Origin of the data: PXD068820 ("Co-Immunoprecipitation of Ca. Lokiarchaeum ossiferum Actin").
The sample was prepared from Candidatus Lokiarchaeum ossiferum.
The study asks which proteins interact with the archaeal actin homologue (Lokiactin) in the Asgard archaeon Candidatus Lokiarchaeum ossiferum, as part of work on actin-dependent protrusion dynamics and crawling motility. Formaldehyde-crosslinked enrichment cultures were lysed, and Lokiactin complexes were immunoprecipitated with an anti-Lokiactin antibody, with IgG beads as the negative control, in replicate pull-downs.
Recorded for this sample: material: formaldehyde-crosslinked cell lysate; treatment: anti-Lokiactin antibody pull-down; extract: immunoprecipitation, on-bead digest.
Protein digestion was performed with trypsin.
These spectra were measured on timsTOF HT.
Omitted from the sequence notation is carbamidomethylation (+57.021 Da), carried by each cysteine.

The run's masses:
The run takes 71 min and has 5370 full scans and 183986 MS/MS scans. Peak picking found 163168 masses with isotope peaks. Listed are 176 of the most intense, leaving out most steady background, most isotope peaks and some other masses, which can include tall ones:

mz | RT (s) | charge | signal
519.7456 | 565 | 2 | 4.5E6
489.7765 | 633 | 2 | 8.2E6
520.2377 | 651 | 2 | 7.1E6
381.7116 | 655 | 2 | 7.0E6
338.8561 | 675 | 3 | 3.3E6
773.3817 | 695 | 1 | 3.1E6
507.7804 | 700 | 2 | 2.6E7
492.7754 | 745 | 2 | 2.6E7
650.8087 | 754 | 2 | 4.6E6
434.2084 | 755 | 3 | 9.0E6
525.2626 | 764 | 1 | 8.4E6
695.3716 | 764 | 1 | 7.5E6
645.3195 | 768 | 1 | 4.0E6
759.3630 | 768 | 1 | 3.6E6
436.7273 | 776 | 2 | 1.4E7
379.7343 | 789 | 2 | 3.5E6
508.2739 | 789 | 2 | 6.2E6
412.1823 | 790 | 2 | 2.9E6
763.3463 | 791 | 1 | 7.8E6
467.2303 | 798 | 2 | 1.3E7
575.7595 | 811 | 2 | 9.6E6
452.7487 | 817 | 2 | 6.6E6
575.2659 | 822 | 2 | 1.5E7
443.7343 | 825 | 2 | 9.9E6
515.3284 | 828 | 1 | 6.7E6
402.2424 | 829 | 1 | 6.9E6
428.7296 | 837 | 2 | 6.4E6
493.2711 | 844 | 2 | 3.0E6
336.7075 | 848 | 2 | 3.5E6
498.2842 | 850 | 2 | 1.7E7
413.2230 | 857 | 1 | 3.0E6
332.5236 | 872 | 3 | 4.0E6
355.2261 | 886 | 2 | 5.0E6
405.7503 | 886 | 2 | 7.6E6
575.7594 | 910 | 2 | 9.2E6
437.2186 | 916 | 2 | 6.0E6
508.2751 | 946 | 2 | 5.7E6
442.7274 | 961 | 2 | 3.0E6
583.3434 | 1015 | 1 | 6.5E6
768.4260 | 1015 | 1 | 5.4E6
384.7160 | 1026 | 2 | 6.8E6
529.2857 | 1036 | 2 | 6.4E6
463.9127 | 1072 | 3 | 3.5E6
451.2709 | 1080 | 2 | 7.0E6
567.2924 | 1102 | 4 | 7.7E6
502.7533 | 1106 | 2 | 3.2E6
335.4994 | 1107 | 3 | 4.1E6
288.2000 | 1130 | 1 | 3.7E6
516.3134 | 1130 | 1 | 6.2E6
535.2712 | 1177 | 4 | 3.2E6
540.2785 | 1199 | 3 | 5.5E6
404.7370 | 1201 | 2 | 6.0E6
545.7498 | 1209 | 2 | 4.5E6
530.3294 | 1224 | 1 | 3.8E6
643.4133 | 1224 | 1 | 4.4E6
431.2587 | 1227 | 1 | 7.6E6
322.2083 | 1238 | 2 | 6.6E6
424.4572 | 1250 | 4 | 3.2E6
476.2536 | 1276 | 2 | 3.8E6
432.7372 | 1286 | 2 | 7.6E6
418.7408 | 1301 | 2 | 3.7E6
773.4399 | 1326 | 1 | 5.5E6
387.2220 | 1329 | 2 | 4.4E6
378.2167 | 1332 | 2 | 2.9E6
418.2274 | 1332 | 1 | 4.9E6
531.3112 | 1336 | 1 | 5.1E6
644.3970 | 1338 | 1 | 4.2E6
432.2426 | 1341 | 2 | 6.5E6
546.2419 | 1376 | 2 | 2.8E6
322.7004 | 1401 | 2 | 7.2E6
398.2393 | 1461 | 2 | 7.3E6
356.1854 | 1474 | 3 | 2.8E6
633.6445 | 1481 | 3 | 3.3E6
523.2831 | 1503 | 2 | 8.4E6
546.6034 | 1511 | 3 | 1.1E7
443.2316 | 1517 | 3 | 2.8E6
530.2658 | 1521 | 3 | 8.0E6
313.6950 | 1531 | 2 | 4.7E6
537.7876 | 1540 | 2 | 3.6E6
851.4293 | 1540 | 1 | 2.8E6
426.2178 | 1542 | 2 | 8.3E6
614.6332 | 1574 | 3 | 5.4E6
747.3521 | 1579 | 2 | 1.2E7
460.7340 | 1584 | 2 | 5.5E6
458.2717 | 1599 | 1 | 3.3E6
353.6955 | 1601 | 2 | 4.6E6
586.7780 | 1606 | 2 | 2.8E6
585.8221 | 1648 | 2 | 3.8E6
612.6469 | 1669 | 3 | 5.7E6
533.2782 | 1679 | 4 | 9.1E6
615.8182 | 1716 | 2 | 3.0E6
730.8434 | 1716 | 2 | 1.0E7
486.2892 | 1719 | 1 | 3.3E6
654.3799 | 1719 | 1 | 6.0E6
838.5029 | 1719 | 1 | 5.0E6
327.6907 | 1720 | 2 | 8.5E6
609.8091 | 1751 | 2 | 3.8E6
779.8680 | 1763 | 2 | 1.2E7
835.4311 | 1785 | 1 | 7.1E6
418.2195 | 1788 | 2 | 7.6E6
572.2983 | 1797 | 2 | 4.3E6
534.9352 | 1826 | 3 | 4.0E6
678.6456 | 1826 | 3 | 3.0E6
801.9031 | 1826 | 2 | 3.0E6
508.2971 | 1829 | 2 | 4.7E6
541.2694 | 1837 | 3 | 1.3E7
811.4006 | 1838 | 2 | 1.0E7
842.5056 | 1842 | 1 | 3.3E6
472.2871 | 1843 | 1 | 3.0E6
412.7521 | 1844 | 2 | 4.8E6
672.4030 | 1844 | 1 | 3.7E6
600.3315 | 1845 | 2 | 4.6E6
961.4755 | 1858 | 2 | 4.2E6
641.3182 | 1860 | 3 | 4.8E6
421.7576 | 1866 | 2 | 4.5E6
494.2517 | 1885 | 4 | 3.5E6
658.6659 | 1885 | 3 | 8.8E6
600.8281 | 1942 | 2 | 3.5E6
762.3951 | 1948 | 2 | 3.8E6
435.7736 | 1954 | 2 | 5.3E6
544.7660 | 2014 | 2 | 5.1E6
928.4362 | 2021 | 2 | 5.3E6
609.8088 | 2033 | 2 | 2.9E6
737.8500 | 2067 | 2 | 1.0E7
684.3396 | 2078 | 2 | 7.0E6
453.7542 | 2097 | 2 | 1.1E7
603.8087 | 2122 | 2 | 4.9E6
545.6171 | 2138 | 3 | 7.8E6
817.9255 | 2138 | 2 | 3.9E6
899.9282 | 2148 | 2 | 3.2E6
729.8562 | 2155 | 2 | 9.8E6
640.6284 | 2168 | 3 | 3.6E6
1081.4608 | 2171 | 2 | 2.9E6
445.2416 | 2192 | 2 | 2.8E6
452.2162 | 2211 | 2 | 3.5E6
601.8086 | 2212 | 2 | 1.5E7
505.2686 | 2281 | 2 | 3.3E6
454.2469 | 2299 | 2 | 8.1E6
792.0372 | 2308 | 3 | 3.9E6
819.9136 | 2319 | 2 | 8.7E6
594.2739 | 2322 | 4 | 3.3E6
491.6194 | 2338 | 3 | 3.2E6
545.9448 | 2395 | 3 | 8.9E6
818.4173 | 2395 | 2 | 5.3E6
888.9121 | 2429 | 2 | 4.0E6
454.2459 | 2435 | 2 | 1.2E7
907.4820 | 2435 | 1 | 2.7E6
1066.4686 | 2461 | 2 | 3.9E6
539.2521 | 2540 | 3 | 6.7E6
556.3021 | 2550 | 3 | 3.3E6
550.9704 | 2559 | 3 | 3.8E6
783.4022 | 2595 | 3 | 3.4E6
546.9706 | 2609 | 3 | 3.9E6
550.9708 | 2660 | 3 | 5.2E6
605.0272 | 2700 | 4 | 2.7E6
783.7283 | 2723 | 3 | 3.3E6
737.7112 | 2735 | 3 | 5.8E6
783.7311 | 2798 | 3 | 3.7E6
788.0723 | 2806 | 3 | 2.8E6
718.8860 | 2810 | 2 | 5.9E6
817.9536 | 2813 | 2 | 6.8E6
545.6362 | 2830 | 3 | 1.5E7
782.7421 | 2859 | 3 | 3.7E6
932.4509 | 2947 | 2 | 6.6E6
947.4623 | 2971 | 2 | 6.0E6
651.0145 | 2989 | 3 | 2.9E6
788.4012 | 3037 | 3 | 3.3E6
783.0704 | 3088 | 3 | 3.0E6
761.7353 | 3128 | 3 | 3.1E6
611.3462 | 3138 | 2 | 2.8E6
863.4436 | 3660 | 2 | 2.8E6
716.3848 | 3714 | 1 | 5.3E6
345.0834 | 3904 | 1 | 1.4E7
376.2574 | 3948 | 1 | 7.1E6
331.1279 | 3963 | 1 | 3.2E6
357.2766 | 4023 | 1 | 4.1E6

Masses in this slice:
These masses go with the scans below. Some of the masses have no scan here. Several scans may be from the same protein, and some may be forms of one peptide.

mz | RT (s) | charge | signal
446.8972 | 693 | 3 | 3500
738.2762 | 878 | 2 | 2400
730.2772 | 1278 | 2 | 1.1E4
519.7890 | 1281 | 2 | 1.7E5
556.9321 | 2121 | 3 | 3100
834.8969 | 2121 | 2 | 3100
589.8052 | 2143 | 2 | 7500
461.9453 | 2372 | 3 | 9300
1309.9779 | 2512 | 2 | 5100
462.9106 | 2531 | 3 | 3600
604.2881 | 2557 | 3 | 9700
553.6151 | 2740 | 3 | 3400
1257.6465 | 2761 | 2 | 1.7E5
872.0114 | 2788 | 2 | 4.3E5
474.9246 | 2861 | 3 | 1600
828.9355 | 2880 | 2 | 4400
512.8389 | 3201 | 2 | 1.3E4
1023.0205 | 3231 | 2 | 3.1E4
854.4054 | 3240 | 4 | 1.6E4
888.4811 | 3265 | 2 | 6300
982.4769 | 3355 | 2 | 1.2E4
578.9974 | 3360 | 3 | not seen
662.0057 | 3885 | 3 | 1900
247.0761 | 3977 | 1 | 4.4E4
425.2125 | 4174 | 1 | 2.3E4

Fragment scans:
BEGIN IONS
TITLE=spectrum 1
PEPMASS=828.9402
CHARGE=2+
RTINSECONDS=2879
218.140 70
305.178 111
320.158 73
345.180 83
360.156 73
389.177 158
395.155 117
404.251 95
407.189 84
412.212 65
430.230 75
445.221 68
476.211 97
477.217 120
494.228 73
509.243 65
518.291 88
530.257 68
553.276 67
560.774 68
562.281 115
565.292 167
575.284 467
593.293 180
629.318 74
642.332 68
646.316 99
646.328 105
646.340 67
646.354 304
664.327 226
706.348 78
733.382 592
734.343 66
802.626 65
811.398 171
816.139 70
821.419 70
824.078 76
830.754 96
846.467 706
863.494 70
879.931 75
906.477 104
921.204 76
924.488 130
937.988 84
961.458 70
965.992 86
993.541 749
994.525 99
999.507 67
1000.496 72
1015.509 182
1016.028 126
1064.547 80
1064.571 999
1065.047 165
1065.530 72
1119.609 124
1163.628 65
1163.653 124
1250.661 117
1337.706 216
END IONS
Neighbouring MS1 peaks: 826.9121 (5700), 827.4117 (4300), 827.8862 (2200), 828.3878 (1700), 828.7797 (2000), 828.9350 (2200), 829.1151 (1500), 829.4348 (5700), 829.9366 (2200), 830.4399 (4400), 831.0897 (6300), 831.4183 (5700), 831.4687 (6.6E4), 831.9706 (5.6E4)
Fragment assignments:
m/z 305.178: y3 +TGK
m/z 404.251: y4 +V
m/z 518.291: y5 +N
m/z 646.354: y6 +Q
m/z 733.382: y7 +S
m/z 846.467: y8 +L
m/z 993.541: y9 +F
m/z 1064.571: y10 +A
m/z 1163.653: y11 +V
m/z 1250.661: y12 +S
m/z 1337.706: y13 +S
m/z 320.158: b3 +YGV
m/z 407.189: b4 +S
m/z 494.228: b5 +S
m/z 593.293: b6 +V
m/z 664.327: b7 +A
m/z 811.398: b8 +F
m/z 924.488: b9 +L
m/z 629.318: y6-NH3
m/z 389.177: b4-H2O
m/z 476.211: b5-H2O
m/z 575.284: b6-H2O
m/z 646.316: b7-H2O
m/z 906.477: b9-H2O
Proposed peptides:
  YGVSSVAFLSQNVTGK, 99%
Source protein: GTP-binding protein (NEF87_000831, A0ABY6HM06)

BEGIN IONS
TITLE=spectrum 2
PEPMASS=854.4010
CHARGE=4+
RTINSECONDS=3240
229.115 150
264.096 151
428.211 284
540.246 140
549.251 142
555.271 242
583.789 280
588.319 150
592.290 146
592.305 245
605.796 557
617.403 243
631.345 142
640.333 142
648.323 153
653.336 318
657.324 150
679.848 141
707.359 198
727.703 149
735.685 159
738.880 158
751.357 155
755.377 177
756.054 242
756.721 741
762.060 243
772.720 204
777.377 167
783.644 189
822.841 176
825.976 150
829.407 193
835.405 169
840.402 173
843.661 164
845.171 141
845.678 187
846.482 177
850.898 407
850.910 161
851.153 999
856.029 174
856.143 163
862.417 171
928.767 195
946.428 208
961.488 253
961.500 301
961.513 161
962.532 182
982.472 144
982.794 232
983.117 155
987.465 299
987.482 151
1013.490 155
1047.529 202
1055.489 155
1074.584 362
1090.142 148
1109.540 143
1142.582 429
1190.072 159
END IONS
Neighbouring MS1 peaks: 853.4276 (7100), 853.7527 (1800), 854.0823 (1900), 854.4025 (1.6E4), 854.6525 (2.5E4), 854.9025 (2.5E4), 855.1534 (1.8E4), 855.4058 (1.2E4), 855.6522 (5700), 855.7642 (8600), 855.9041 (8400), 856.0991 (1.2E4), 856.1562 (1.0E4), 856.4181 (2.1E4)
Fragment assignments: no assignments
Proposed peptides: not identified

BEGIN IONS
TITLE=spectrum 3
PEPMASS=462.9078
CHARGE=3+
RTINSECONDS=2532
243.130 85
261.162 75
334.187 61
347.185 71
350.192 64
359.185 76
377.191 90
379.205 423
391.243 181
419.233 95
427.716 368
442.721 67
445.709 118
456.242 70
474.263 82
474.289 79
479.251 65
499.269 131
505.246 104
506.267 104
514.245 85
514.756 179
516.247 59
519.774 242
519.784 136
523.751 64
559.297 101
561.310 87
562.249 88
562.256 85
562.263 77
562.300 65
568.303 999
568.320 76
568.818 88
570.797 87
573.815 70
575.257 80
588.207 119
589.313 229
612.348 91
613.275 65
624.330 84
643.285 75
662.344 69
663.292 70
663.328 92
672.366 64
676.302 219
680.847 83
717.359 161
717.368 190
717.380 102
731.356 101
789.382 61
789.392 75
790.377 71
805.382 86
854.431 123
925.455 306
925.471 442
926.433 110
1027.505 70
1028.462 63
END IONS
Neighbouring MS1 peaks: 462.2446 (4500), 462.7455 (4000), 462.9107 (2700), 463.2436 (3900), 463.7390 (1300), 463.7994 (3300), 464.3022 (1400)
Fragment assignments:
m/z 562.263: y4
m/z 676.302: y5 +N
m/z 789.392: y6 +I
m/z 926.433: y7 +H
m/z 1027.505: y8 +T
m/z 514.245: y8^2
m/z 570.797: y9^2 +L
m/z 506.267: b8^2
m/z 505.246: y8-H2O^2
Proposed peptides:
  VFLTHINWDNK, 90%
Source protein: histidine kinase (NEF87_004821, A0ABY6HYC7)

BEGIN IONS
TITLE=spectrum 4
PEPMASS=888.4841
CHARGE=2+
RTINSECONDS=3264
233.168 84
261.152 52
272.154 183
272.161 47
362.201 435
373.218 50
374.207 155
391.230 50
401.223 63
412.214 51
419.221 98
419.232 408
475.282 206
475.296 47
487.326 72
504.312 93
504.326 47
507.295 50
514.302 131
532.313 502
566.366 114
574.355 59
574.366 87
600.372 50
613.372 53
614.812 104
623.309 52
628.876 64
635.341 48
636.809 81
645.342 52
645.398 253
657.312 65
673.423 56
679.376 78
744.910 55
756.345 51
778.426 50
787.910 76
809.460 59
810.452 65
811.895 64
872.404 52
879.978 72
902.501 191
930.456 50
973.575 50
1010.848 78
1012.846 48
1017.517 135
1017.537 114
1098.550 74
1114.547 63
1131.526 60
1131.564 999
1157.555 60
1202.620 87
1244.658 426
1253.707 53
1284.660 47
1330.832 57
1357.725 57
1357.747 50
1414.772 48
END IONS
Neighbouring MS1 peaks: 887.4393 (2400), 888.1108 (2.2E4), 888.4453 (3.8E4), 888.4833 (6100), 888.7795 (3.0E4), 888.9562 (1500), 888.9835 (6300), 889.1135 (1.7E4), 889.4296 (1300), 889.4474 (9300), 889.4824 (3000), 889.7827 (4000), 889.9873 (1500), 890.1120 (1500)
Fragment assignments:
m/z 362.201: y3 +SQK
m/z 475.282: y4 +I
m/z 574.355: y5 +V
m/z 673.423: y6 +V
m/z 902.501: y8 +DN
m/z 1017.517: y9 +D
m/z 1131.564: y10 +N
m/z 1244.658: y11 +L
m/z 1357.725: y12 +L
m/z 679.376: y12^2
m/z 809.460: y14^2 +IF
m/z 272.161: b3 +SAI
m/z 419.232: b4 +F
m/z 532.313: b5 +L
m/z 645.398: b6 +L
m/z 1202.620: b11
m/z 1414.772: b13 +VI
m/z 1114.547: y10-NH3
m/z 401.223: b4-H2O
m/z 514.302: b5-H2O
m/z 1284.660: b12-NH3
m/z 879.978: precursor-NH3^2
m/z 487.326: internal IFLL
Proposed peptides:
  SAIFLLNDDNVVISQK, 99%
Source protein: GTP-binding protein (NEF87_000831, A0ABY6HM06)

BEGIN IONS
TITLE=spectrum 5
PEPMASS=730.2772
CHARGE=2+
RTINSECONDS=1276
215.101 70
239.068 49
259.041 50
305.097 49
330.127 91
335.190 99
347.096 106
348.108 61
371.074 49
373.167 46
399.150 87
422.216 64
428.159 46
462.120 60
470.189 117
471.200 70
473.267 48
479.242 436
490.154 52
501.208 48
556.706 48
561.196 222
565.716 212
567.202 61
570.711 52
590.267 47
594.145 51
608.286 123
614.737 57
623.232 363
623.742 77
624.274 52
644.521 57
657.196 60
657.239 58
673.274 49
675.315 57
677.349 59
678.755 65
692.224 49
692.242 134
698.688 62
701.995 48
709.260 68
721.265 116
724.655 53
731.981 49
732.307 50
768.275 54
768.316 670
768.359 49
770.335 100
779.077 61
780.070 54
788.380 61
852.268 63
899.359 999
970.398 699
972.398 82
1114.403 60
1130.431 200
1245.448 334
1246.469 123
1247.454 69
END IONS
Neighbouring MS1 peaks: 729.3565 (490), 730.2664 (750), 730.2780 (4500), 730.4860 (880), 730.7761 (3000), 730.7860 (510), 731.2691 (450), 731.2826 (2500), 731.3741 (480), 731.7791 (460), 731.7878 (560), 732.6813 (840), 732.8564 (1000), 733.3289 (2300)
Fragment assignments:
m/z 335.190: y3 +STK
m/z 479.242: y5 +GS
m/z 608.286: y6 +E
m/z 768.316: y7 +C
m/z 899.359: y8 +M
m/z 970.398: y9 +A
m/z 1130.431: y10 +C
m/z 565.716: y10^2
m/z 1245.448: y11 +D
m/z 623.232: y11^2
m/z 215.101: b2 +DV
m/z 330.127: b3 +D
m/z 490.154: b4 +C
m/z 561.196: b5 +A
m/z 692.242: b6 +M
m/z 852.268: b7 +C
m/z 590.267: y6-H2O
m/z 556.706: y10-H2O^2
m/z 721.265: precursor-H2O^2
Proposed peptides:
  DVDCAMCEGSSTK, 99%
Source protein: Uncharacterized protein (NEF87_000177, A0ABY6HK39)

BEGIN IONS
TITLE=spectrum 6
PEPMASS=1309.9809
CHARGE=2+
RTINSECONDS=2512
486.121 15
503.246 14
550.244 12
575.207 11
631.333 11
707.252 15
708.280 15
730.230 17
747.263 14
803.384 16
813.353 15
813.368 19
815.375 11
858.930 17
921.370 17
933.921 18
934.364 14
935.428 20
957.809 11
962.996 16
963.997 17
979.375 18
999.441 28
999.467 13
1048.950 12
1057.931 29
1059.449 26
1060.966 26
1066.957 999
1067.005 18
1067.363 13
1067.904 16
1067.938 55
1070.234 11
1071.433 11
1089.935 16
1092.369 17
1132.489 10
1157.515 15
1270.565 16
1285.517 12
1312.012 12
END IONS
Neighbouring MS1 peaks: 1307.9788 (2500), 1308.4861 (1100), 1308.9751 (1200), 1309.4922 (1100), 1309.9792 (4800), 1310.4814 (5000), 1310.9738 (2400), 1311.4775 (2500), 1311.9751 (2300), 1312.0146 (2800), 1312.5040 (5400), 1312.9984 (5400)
Fragment assignments: no assignments
Proposed peptides: no confident match

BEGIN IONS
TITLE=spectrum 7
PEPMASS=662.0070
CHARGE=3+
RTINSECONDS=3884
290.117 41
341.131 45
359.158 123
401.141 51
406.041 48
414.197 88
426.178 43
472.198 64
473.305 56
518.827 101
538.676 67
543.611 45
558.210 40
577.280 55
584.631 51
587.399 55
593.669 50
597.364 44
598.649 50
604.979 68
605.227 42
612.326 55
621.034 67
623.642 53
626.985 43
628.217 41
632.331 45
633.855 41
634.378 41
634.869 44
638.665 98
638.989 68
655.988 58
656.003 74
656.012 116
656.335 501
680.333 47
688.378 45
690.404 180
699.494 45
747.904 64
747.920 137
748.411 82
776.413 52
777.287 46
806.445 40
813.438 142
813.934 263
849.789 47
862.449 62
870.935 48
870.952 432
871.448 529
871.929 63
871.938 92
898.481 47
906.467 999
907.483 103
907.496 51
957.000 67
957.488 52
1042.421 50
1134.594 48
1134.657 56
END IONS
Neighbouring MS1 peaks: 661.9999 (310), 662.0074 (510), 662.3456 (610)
Fragment assignments:
m/z 473.305: y4
m/z 518.827: y9^2
m/z 633.855: y11^2 +DD
m/z 690.404: y12^2 +L
m/z 747.920: y13^2 +D
m/z 813.438: y14^2 +M
m/z 870.952: y15^2 +D
m/z 906.467: y16^2 +A
m/z 957.000: y17^2 +T
m/z 359.158: b4
m/z 605.227: b6 +MD
m/z 1134.657: y10-NH3
m/z 862.449: y15-NH3^2
m/z 472.198: b5-H2O
m/z 656.003: precursor-H2O^3
m/z 656.335: precursor-NH3^3
m/z 813.934: y14^2+i
m/z 871.448: y15^2+i
Proposed peptides:
  ATADMDLDDISHIINLVK, 99%
Source protein: GTP-binding protein (NEF87_000831, A0ABY6HM06)

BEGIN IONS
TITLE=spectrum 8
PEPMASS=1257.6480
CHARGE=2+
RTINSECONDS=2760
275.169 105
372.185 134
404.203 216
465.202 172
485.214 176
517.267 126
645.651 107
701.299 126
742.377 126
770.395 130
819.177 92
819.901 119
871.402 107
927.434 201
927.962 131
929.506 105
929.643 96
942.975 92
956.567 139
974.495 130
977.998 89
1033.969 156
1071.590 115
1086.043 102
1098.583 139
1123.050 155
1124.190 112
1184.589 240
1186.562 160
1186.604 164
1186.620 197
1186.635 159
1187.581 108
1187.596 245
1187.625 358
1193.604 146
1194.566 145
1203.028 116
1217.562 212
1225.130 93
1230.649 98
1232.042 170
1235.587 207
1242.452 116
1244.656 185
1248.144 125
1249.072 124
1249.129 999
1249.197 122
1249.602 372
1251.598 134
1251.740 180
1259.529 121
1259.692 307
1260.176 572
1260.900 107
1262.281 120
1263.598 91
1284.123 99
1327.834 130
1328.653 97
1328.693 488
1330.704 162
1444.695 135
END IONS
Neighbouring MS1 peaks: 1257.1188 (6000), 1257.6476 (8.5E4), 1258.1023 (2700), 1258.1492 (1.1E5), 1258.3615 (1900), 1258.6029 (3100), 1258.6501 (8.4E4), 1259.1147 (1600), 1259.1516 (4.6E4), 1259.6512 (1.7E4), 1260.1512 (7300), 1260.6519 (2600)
Fragment assignments: no assignments
Proposed peptides: none found

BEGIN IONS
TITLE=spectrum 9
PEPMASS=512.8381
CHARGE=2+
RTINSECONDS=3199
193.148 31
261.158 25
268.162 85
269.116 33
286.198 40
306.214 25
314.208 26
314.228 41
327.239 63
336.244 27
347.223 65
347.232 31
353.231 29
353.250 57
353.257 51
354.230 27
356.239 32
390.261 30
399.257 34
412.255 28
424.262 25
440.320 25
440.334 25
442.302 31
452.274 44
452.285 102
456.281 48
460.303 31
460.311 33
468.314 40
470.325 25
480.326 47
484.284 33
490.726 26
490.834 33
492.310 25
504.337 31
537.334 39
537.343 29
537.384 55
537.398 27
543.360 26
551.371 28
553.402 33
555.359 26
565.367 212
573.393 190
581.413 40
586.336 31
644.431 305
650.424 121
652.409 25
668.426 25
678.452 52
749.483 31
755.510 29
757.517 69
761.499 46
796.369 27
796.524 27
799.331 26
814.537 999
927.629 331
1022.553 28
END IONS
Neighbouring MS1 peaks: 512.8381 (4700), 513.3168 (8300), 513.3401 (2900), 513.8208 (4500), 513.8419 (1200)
Fragment assignments:
m/z 347.232: y3 +TVK
m/z 460.311: y4 +I
m/z 573.393: y5 +L
m/z 644.431: y6 +A
m/z 757.517: y7 +L
m/z 814.537: y8 +G
m/z 927.629: y9 +L
m/z 268.162: b3 +PLG
m/z 452.285: b5 +LA
m/z 565.367: b6 +L
m/z 678.452: b7 +I
m/z 442.302: y4-H2O
m/z 314.208: y6-NH3^2
m/z 796.524: y8-H2O
m/z 399.257: y8-NH3^2
Proposed peptides:
  PLGLALITVK, 99%
Source protein: GTP-binding protein (NEF87_000831, A0ABY6HM06)

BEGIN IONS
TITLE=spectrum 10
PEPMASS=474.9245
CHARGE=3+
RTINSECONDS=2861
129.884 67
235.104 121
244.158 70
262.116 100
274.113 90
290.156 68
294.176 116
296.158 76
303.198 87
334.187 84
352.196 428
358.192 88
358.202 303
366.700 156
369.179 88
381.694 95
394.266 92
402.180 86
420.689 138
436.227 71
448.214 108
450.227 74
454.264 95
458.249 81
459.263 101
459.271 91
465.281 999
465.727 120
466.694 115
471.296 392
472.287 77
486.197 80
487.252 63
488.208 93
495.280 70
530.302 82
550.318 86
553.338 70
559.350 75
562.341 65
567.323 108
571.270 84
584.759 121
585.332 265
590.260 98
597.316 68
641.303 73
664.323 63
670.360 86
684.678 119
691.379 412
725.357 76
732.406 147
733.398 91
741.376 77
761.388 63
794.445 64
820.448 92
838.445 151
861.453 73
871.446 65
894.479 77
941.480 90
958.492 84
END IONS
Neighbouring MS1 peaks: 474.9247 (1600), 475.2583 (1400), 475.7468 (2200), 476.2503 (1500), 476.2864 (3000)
Fragment assignments:
m/z 358.202: y3 +NPK
m/z 471.296: y4 +L
m/z 585.332: y5 +N
m/z 732.406: y6 +F
m/z 366.700: y6^2
m/z 861.453: y7 +E
m/z 958.492: y8 +P
m/z 352.196: b3 +TLH
m/z 465.281: b4 +I
m/z 562.341: b5 +P
m/z 691.379: b6 +E
m/z 838.445: b7 +F
m/z 454.264: y4-NH3
m/z 358.192: y6-NH3^2
m/z 941.480: y8-NH3
m/z 334.187: b3-H2O
m/z 820.448: b7-H2O
m/z 262.116: internal FN
m/z 487.252: internal IPEF
Proposed peptides:
  TLHIPEFNLNPK, 99%
Source protein: histidine kinase (NEF87_004821, A0ABY6HYC7)

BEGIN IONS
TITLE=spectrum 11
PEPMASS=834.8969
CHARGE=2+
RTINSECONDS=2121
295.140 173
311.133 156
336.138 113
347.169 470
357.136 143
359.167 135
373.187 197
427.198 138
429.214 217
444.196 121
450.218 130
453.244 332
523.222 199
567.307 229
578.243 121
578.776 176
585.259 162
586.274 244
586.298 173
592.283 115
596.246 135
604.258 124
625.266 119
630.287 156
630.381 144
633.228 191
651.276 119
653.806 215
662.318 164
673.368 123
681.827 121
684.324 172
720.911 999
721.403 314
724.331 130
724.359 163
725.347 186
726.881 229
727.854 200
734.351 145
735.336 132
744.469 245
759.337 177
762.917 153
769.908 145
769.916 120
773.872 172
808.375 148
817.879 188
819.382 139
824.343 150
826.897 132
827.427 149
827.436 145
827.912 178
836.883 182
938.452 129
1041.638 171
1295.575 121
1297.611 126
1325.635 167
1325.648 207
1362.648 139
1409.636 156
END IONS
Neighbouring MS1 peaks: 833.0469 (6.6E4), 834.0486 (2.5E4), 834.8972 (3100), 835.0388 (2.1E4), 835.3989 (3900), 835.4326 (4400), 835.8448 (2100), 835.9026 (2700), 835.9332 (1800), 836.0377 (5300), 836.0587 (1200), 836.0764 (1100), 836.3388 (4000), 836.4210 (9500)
Fragment assignments:
m/z 444.196: y3 +CHK
m/z 662.318: y5 +AF
m/z 938.452: y7 +IY
m/z 734.351: y13^2
m/z 630.287: b7
m/z 725.347: y13-H2O^2
m/z 357.136: b4-NH3
m/z 427.198: b5-H2O
Proposed peptides:
  NSTAANATIYAFCHK, 90%
Source protein: GTP-binding protein (NEF87_000831, A0ABY6HM06)

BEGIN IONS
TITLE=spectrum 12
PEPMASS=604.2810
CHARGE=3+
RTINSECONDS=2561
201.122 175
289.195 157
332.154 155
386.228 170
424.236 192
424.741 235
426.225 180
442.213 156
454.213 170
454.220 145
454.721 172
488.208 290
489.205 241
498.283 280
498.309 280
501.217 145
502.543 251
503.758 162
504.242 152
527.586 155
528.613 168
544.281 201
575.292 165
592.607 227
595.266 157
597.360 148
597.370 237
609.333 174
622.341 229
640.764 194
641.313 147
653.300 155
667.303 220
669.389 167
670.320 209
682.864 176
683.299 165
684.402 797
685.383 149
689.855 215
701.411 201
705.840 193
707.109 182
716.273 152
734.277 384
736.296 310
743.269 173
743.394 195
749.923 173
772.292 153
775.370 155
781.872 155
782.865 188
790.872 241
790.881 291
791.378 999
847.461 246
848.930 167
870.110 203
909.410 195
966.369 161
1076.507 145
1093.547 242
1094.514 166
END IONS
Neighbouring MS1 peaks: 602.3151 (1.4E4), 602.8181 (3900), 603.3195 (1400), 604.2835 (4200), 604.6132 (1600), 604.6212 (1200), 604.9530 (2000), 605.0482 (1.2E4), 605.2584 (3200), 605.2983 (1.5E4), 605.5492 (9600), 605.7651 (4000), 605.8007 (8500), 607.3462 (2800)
Fragment assignments:
m/z 597.370: y5
m/z 684.402: y6 +S
m/z 847.461: y7 +Y
m/z 424.236: y7^2
m/z 790.872: y14^2
m/z 527.586: y14^3
m/z 1076.507: y9-NH3
m/z 781.872: y14-H2O^2
Proposed peptides:
  ETPGFGEMDYSVIHTK, 90%
Source protein: GTP-binding protein (NEF87_000831, A0ABY6HM06)

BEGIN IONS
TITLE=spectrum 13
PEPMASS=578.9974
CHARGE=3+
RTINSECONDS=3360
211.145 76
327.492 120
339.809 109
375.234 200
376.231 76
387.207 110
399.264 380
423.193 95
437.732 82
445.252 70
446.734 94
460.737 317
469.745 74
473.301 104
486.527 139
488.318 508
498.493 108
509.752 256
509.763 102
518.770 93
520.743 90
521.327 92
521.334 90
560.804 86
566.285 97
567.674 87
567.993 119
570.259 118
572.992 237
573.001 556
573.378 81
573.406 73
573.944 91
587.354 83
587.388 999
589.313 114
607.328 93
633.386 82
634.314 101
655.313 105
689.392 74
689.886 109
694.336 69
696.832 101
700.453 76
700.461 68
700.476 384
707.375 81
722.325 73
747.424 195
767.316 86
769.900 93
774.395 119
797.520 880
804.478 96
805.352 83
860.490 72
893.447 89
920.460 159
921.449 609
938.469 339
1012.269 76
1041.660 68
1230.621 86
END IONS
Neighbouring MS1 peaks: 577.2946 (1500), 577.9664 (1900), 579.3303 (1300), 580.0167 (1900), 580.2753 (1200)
Fragment assignments:
m/z 375.234: y3 +LSR
m/z 488.318: y4 +L
m/z 587.388: y5 +V
m/z 700.476: y6 +I
m/z 797.520: y7 +P
m/z 399.264: y7^2
m/z 1041.660: y9 +PF
m/z 521.327: y9^2
m/z 747.424: y13^2
m/z 607.328: b5
m/z 938.469: b8 +SPF
m/z 469.745: b8^2
m/z 689.392: y12-NH3^2
m/z 589.313: b5-H2O
m/z 387.207: b7-H2O^2
m/z 920.460: b8-H2O
m/z 921.449: b8-NH3
m/z 460.737: b8-H2O^2
m/z 509.752: b9-NH3^2
m/z 566.285: b10-NH3^2
m/z 573.001: precursor-H2O^3
m/z 211.145: internal PI
Proposed peptides:
  QLVEHSPFPIVLLSR, 99%
Source protein: histidine kinase (NEF87_004821, A0ABY6HYC7)

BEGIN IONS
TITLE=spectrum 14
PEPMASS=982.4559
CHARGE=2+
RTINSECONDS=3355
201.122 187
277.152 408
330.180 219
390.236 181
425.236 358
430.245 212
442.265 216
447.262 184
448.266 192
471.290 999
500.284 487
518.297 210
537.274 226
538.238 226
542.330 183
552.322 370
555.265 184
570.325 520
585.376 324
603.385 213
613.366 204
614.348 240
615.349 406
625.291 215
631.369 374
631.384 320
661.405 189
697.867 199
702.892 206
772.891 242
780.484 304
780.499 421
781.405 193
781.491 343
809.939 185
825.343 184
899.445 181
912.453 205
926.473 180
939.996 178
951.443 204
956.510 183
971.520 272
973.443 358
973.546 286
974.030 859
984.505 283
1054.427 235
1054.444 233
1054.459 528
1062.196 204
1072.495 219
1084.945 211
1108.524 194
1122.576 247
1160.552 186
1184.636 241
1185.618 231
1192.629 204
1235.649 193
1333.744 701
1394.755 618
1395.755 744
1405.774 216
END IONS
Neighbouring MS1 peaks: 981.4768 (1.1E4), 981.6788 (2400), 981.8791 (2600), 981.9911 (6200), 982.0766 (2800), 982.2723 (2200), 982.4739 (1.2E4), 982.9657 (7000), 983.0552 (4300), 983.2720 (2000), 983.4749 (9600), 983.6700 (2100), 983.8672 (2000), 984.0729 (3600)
Fragment assignments:
m/z 538.238: y4
m/z 825.343: y7 +SAE
m/z 1054.459: y9 +TQ
m/z 277.152: b2 +YL
m/z 390.236: b3 +I
m/z 973.443: precursor-H2O^2
Proposed peptides:
  YLIYEDITQSAEMMEK, 90%
Source protein: histidine kinase (NEF87_004821, A0ABY6HYC7)

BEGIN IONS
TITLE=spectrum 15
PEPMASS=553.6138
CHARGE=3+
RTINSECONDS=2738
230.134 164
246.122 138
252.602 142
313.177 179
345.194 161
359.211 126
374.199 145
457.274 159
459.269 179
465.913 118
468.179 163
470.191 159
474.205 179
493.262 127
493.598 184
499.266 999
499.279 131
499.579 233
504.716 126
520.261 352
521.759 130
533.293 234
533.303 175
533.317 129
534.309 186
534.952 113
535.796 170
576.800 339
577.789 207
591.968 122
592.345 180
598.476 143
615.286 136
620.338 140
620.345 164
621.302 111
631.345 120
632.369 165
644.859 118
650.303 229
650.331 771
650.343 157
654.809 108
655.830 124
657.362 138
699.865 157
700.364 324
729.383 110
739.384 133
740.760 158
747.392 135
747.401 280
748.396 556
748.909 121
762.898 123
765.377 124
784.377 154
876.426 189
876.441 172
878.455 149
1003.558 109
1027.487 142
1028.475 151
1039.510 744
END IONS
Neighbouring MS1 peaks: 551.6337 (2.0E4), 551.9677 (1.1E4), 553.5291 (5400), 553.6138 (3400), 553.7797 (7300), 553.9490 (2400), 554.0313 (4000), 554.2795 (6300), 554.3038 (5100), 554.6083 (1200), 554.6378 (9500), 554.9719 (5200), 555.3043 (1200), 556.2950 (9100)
Fragment assignments:
m/z 533.303: y4
m/z 632.369: y5 +V
m/z 747.401: y6 +D
m/z 374.199: y6^2
m/z 876.441: y7 +E
m/z 1039.510: y8 +Y
m/z 520.261: y8^2
m/z 576.800: y9^2 +L
m/z 650.331: y10^2 +F
m/z 699.865: y11^2 +V
m/z 748.396: y12^2 +P
m/z 499.266: y12^3
m/z 620.345: b5
m/z 1027.487: b8 +YED
m/z 729.383: y6-H2O
m/z 739.384: y12-H2O^2
Proposed peptides:
  YPVFLYEDVTERK, 99%
Source protein: histidine kinase (NEF87_004821, A0ABY6HYC7)

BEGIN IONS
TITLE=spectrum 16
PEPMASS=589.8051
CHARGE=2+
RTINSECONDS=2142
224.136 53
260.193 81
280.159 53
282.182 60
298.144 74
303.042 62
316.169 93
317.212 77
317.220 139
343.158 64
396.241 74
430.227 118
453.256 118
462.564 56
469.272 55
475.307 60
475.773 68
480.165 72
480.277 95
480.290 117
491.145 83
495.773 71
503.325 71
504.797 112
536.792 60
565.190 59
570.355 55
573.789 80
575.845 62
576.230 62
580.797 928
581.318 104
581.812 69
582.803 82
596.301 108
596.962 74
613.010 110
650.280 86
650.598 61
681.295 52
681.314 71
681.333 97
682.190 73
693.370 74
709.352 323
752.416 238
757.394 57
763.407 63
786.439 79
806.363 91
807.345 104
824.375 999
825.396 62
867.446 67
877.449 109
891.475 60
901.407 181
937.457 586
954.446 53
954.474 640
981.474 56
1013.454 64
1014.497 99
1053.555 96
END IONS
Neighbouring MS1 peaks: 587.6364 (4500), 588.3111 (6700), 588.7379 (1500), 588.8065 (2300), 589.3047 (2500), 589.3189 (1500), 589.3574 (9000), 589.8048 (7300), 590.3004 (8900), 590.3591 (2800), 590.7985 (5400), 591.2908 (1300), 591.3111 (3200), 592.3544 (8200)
Fragment assignments:
m/z 260.193: y2 +IK
m/z 317.220: y3 +G
m/z 480.277: y4 +Y
m/z 709.352: y6 +ND
m/z 824.375: y7 +D
m/z 937.457: y8 +L
m/z 806.363: y7-H2O
m/z 807.345: y7-NH3
m/z 224.136: b2-H2O
m/z 681.314: b6-H2O
m/z 901.407: b8-H2O
m/z 1014.497: b9-H2O
m/z 580.797: precursor-H2O^2
m/z 343.158: internal LDN
Proposed peptides:
  QILDNDYGIK, 99%
Source protein: GTP-binding protein (NEF87_000831, A0ABY6HM06)

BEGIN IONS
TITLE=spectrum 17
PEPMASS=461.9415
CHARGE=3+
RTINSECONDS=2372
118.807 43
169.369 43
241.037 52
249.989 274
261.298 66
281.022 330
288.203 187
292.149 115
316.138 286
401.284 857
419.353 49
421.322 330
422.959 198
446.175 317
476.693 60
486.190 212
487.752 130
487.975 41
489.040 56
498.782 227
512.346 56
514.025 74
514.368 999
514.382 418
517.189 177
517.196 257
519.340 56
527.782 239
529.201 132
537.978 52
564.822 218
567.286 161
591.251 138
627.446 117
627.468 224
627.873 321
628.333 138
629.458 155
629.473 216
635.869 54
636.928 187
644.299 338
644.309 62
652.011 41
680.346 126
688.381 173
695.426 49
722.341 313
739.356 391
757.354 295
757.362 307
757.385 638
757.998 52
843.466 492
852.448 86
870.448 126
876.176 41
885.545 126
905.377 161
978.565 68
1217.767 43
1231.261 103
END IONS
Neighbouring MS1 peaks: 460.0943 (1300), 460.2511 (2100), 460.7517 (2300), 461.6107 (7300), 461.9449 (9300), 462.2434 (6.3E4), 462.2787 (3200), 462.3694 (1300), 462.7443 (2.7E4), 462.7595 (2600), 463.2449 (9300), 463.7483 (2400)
Fragment assignments:
m/z 288.203: y2 +IR
m/z 401.284: y3 +L
m/z 514.368: y4 +I
m/z 627.446: y5 +I
m/z 885.545: y7 +EE
m/z 635.869: y10^2 +KQE
m/z 628.333: b5
m/z 757.362: b6 +E
m/z 870.448: b7 +I
m/z 498.782: y8-H2O^2
m/z 739.356: b6-H2O
m/z 852.448: b7-H2O
Proposed peptides:
  IKQEEEIILIR, 99%
Source protein: Uncharacterized protein (NEF87_005032, A0ABY6I0W5)

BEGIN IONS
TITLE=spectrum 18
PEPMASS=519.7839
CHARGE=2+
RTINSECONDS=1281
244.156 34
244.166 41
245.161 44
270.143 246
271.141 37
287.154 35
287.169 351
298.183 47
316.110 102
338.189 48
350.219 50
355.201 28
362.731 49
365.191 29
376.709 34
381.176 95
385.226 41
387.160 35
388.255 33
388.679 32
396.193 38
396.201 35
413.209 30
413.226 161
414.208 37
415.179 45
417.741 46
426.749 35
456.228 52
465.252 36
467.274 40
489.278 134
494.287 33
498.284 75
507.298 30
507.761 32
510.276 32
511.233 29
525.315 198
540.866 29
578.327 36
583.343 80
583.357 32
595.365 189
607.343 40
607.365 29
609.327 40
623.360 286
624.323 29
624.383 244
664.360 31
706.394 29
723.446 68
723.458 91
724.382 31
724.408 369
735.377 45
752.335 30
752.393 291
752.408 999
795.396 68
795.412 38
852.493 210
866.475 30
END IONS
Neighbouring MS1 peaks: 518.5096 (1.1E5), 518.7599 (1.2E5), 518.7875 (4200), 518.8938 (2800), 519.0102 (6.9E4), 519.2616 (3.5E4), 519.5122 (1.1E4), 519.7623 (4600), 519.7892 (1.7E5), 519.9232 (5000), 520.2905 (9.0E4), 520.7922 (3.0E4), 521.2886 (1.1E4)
Fragment assignments:
m/z 388.255: y3 +IQK
m/z 525.315: y4 +H
m/z 624.383: y5 +V
m/z 723.446: y6 +V
m/z 852.493: y7 +E
m/z 426.749: y7^2
m/z 316.110: b3 +GEE
m/z 415.179: b4 +V
m/z 507.298: y4-H2O
m/z 607.365: y5-NH3
m/z 417.741: y7-H2O^2
Proposed peptides:
  GEEVVHIQK, 99%
Source protein: Uncharacterized protein (NEF87_005032, A0ABY6I0W5)

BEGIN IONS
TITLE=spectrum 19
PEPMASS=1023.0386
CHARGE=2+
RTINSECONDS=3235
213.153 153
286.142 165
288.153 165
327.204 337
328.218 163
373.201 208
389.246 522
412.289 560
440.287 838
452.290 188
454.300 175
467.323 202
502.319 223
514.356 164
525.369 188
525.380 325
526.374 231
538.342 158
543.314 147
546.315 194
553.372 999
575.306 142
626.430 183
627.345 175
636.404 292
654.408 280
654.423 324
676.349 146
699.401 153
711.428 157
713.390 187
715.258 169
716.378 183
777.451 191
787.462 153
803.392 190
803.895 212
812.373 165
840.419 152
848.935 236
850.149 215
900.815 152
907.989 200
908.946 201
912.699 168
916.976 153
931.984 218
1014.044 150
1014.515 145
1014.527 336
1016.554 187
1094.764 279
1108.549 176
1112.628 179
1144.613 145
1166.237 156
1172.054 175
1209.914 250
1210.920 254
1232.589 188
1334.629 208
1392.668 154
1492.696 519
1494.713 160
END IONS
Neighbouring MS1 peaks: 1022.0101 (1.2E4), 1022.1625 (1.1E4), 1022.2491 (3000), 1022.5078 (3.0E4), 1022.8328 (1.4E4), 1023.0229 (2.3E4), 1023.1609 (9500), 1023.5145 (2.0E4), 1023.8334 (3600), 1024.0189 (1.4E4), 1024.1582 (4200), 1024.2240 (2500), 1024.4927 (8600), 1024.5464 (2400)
Fragment assignments:
m/z 389.246: y3 +ELK
m/z 502.319: y4 +L
m/z 787.462: y7 +EGV
m/z 1334.629: y12
m/z 1492.696: y14 +TG
m/z 803.392: y15^2 +I
m/z 916.976: y17^2 +NI
m/z 327.204: b3 +IVN
m/z 440.287: b4 +I
m/z 553.372: b5 +I
m/z 654.423: b6 +T
m/z 711.428: b7 +G
m/z 1014.527: b10 +TDS
m/z 1014.515: y9-NH3
m/z 636.404: b6-H2O
m/z 412.289: a4
m/z 1014.044: precursor-H2O^2
m/z 286.142: internal EGV
m/z 803.895: y15^2+i
Proposed peptides:
  IVNIITGTDSEDEGVLELK, 99%
Source protein: GTP-binding protein (NEF87_000831, A0ABY6HM06)

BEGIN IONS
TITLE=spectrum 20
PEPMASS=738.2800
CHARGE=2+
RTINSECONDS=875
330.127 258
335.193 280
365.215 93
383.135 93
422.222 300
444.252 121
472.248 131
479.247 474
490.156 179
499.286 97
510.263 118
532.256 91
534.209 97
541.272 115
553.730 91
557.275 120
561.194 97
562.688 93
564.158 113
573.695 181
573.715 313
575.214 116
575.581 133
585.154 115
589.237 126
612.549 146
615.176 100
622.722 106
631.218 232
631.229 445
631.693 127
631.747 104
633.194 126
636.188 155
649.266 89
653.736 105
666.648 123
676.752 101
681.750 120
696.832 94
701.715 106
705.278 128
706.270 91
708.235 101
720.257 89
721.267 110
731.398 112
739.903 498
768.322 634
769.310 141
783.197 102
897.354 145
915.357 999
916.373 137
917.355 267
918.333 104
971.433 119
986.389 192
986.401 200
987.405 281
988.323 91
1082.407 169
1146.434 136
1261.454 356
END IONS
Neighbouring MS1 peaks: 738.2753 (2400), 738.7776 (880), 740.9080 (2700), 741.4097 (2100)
Compared with scan 5, the neutral mass is about 16.01 Da heavier. The peaks in common include scan 5's b3, b4, b5, y3, y5 and y7. Shifted by that mass, divided by the ion's charge: that scan's b6 to 708.235, y8 to 915.357, y9 to 986.389, y10 to 1146.434, y10^2 to 573.715.
Fragment assignments:
m/z 335.193: y3 +STK
m/z 422.222: y4 +S
m/z 479.247: y5 +G
m/z 768.322: y7 +CE
m/z 915.357: y8 +M(ox)
m/z 986.389: y9 +A
m/z 1146.434: y10 +C
m/z 573.715: y10^2
m/z 1261.454: y11 +D
m/z 631.229: y11^2
m/z 330.127: b3 +DVD
m/z 490.156: b4 +C
m/z 561.194: b5 +A
m/z 708.235: b6 +M(ox)
m/z 897.354: y8-H2O
m/z 622.722: y11-NH3^2
Proposed peptides:
  DVDCAM(ox)CEGSSTK, 99%
Source protein: Uncharacterized protein (NEF87_000177, A0ABY6HK39)

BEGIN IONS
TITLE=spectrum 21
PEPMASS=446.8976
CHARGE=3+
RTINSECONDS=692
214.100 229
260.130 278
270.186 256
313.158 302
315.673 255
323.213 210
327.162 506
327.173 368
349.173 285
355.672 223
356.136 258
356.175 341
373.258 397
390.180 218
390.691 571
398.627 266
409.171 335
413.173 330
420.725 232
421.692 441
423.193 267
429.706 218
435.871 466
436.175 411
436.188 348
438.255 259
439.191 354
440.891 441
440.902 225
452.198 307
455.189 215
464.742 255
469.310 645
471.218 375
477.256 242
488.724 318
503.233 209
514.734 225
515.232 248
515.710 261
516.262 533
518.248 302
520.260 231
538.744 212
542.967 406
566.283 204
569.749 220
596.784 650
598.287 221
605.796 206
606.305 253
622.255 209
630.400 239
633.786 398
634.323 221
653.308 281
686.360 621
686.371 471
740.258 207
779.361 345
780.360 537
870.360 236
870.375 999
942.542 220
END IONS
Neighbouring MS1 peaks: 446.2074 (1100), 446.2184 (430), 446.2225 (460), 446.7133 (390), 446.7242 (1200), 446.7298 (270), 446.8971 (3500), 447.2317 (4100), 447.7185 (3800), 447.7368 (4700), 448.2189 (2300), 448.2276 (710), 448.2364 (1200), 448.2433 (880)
Fragment assignments:
m/z 469.310: y4
m/z 686.360: y6 +GC
m/z 270.186: b2 +IR
m/z 516.262: b4 +DM
m/z 653.308: b5 +H
m/z 327.162: b5^2
m/z 355.672: b6^2 +G
m/z 870.375: b7 +C
m/z 596.784: b10^2 +PPK
m/z 440.891: precursor-H2O^3
Proposed peptides:
  IRDMHGCPPKK, 99%
Source protein: Uncharacterized protein (NEF87_000177, A0ABY6HK39)

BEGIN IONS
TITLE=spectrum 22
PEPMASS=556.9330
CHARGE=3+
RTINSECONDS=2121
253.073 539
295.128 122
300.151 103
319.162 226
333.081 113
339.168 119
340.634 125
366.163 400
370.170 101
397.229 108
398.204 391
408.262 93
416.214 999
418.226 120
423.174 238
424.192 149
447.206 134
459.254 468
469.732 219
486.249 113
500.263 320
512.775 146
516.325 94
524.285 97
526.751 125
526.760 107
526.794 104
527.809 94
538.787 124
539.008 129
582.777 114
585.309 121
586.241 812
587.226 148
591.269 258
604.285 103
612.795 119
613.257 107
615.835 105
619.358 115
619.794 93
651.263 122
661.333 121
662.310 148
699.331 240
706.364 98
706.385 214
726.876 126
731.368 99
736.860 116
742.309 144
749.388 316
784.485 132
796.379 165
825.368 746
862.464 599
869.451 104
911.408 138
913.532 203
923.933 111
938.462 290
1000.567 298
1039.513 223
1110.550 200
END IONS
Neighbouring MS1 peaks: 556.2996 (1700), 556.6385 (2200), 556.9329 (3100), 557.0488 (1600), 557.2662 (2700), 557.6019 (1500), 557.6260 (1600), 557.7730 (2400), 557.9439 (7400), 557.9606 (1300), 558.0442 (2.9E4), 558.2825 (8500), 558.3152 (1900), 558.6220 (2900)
Fragment assignments:
m/z 591.269: y4
m/z 662.310: y5 +A
m/z 825.368: y6 +Y
m/z 938.462: y7 +I
m/z 469.732: y7^2
m/z 1039.513: y8 +T
m/z 1110.550: y9 +A
m/z 612.795: y10^2 +N
m/z 604.285: y10-NH3^2
m/z 613.257: b7-NH3
Proposed peptides:
  NSTAANATIYAFCHK, 99%
Source protein: GTP-binding protein (NEF87_000831, A0ABY6HM06)

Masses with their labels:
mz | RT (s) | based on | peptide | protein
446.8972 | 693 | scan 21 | IRDMHGCPPKK | Uncharacterized protein (A0ABY6HK39)
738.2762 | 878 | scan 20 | DVDCAM(ox)CEGSSTK | Uncharacterized protein (A0ABY6HK39)
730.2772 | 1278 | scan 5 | DVDCAMCEGSSTK | Uncharacterized protein (A0ABY6HK39)
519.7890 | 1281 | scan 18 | GEEVVHIQK | Uncharacterized protein (A0ABY6I0W5)
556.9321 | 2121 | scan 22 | NSTAANATIYAFCHK | GTP-binding protein (A0ABY6HM06)
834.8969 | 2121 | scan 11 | NSTAANATIYAFCHK | GTP-binding protein (A0ABY6HM06)
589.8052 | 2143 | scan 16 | QILDNDYGIK | GTP-binding protein (A0ABY6HM06)
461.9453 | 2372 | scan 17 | IKQEEEIILIR | Uncharacterized protein (A0ABY6I0W5)
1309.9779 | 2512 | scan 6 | unknown | -
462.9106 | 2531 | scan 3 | VFLTHINWDNK | histidine kinase (A0ABY6HYC7)
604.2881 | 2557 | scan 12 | ETPGFGEMDYSVIHTK | GTP-binding protein (A0ABY6HM06)
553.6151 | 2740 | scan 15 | YPVFLYEDVTERK | histidine kinase (A0ABY6HYC7)
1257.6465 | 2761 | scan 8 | unknown | -
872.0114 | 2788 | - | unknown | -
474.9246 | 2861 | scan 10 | TLHIPEFNLNPK | histidine kinase (A0ABY6HYC7)
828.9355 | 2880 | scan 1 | YGVSSVAFLSQNVTGK | GTP-binding protein (A0ABY6HM06)
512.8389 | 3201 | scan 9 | PLGLALITVK | GTP-binding protein (A0ABY6HM06)
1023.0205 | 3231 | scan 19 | IVNIITGTDSEDEGVLELK | GTP-binding protein (A0ABY6HM06)
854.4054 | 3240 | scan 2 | unknown | -
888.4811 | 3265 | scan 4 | SAIFLLNDDNVVISQK | GTP-binding protein (A0ABY6HM06)
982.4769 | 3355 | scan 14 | YLIYEDITQSAEMMEK | histidine kinase (A0ABY6HYC7)
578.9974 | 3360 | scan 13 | QLVEHSPFPIVLLSR | histidine kinase (A0ABY6HYC7)
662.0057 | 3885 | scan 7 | ATADMDLDDISHIINLVK | GTP-binding protein (A0ABY6HM06)
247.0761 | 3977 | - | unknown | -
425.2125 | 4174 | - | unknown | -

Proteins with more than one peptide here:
- Scans 1, 4, 7, 9, 11, 12, 16, 19 and 22: 8 peptides of GTP-binding protein (NEF87_000831, A0ABY6HM06). These scans cover residues 2-11, 41-59, 245-259, 279-288, 334-367, 375-390 and 405-420 of its 447 residues.
- Scans 3, 10, 13, 14 and 15: 5 peptides of histidine kinase (NEF87_004821, A0ABY6HYC7). These scans cover residues 248-260, 334-344, 538-549, 736-750 and 838-853 of its 1295 residues.
- Scans 5, 20 and 21: 2 peptides of Uncharacterized protein (NEF87_000177, A0ABY6HK39). These scans cover residues 51-63 and 68-78 of its 81 residues.
- Scans 17 and 18: 2 peptides of Uncharacterized protein (NEF87_005032, A0ABY6I0W5). These scans cover residues 16-35 of its 131 residues.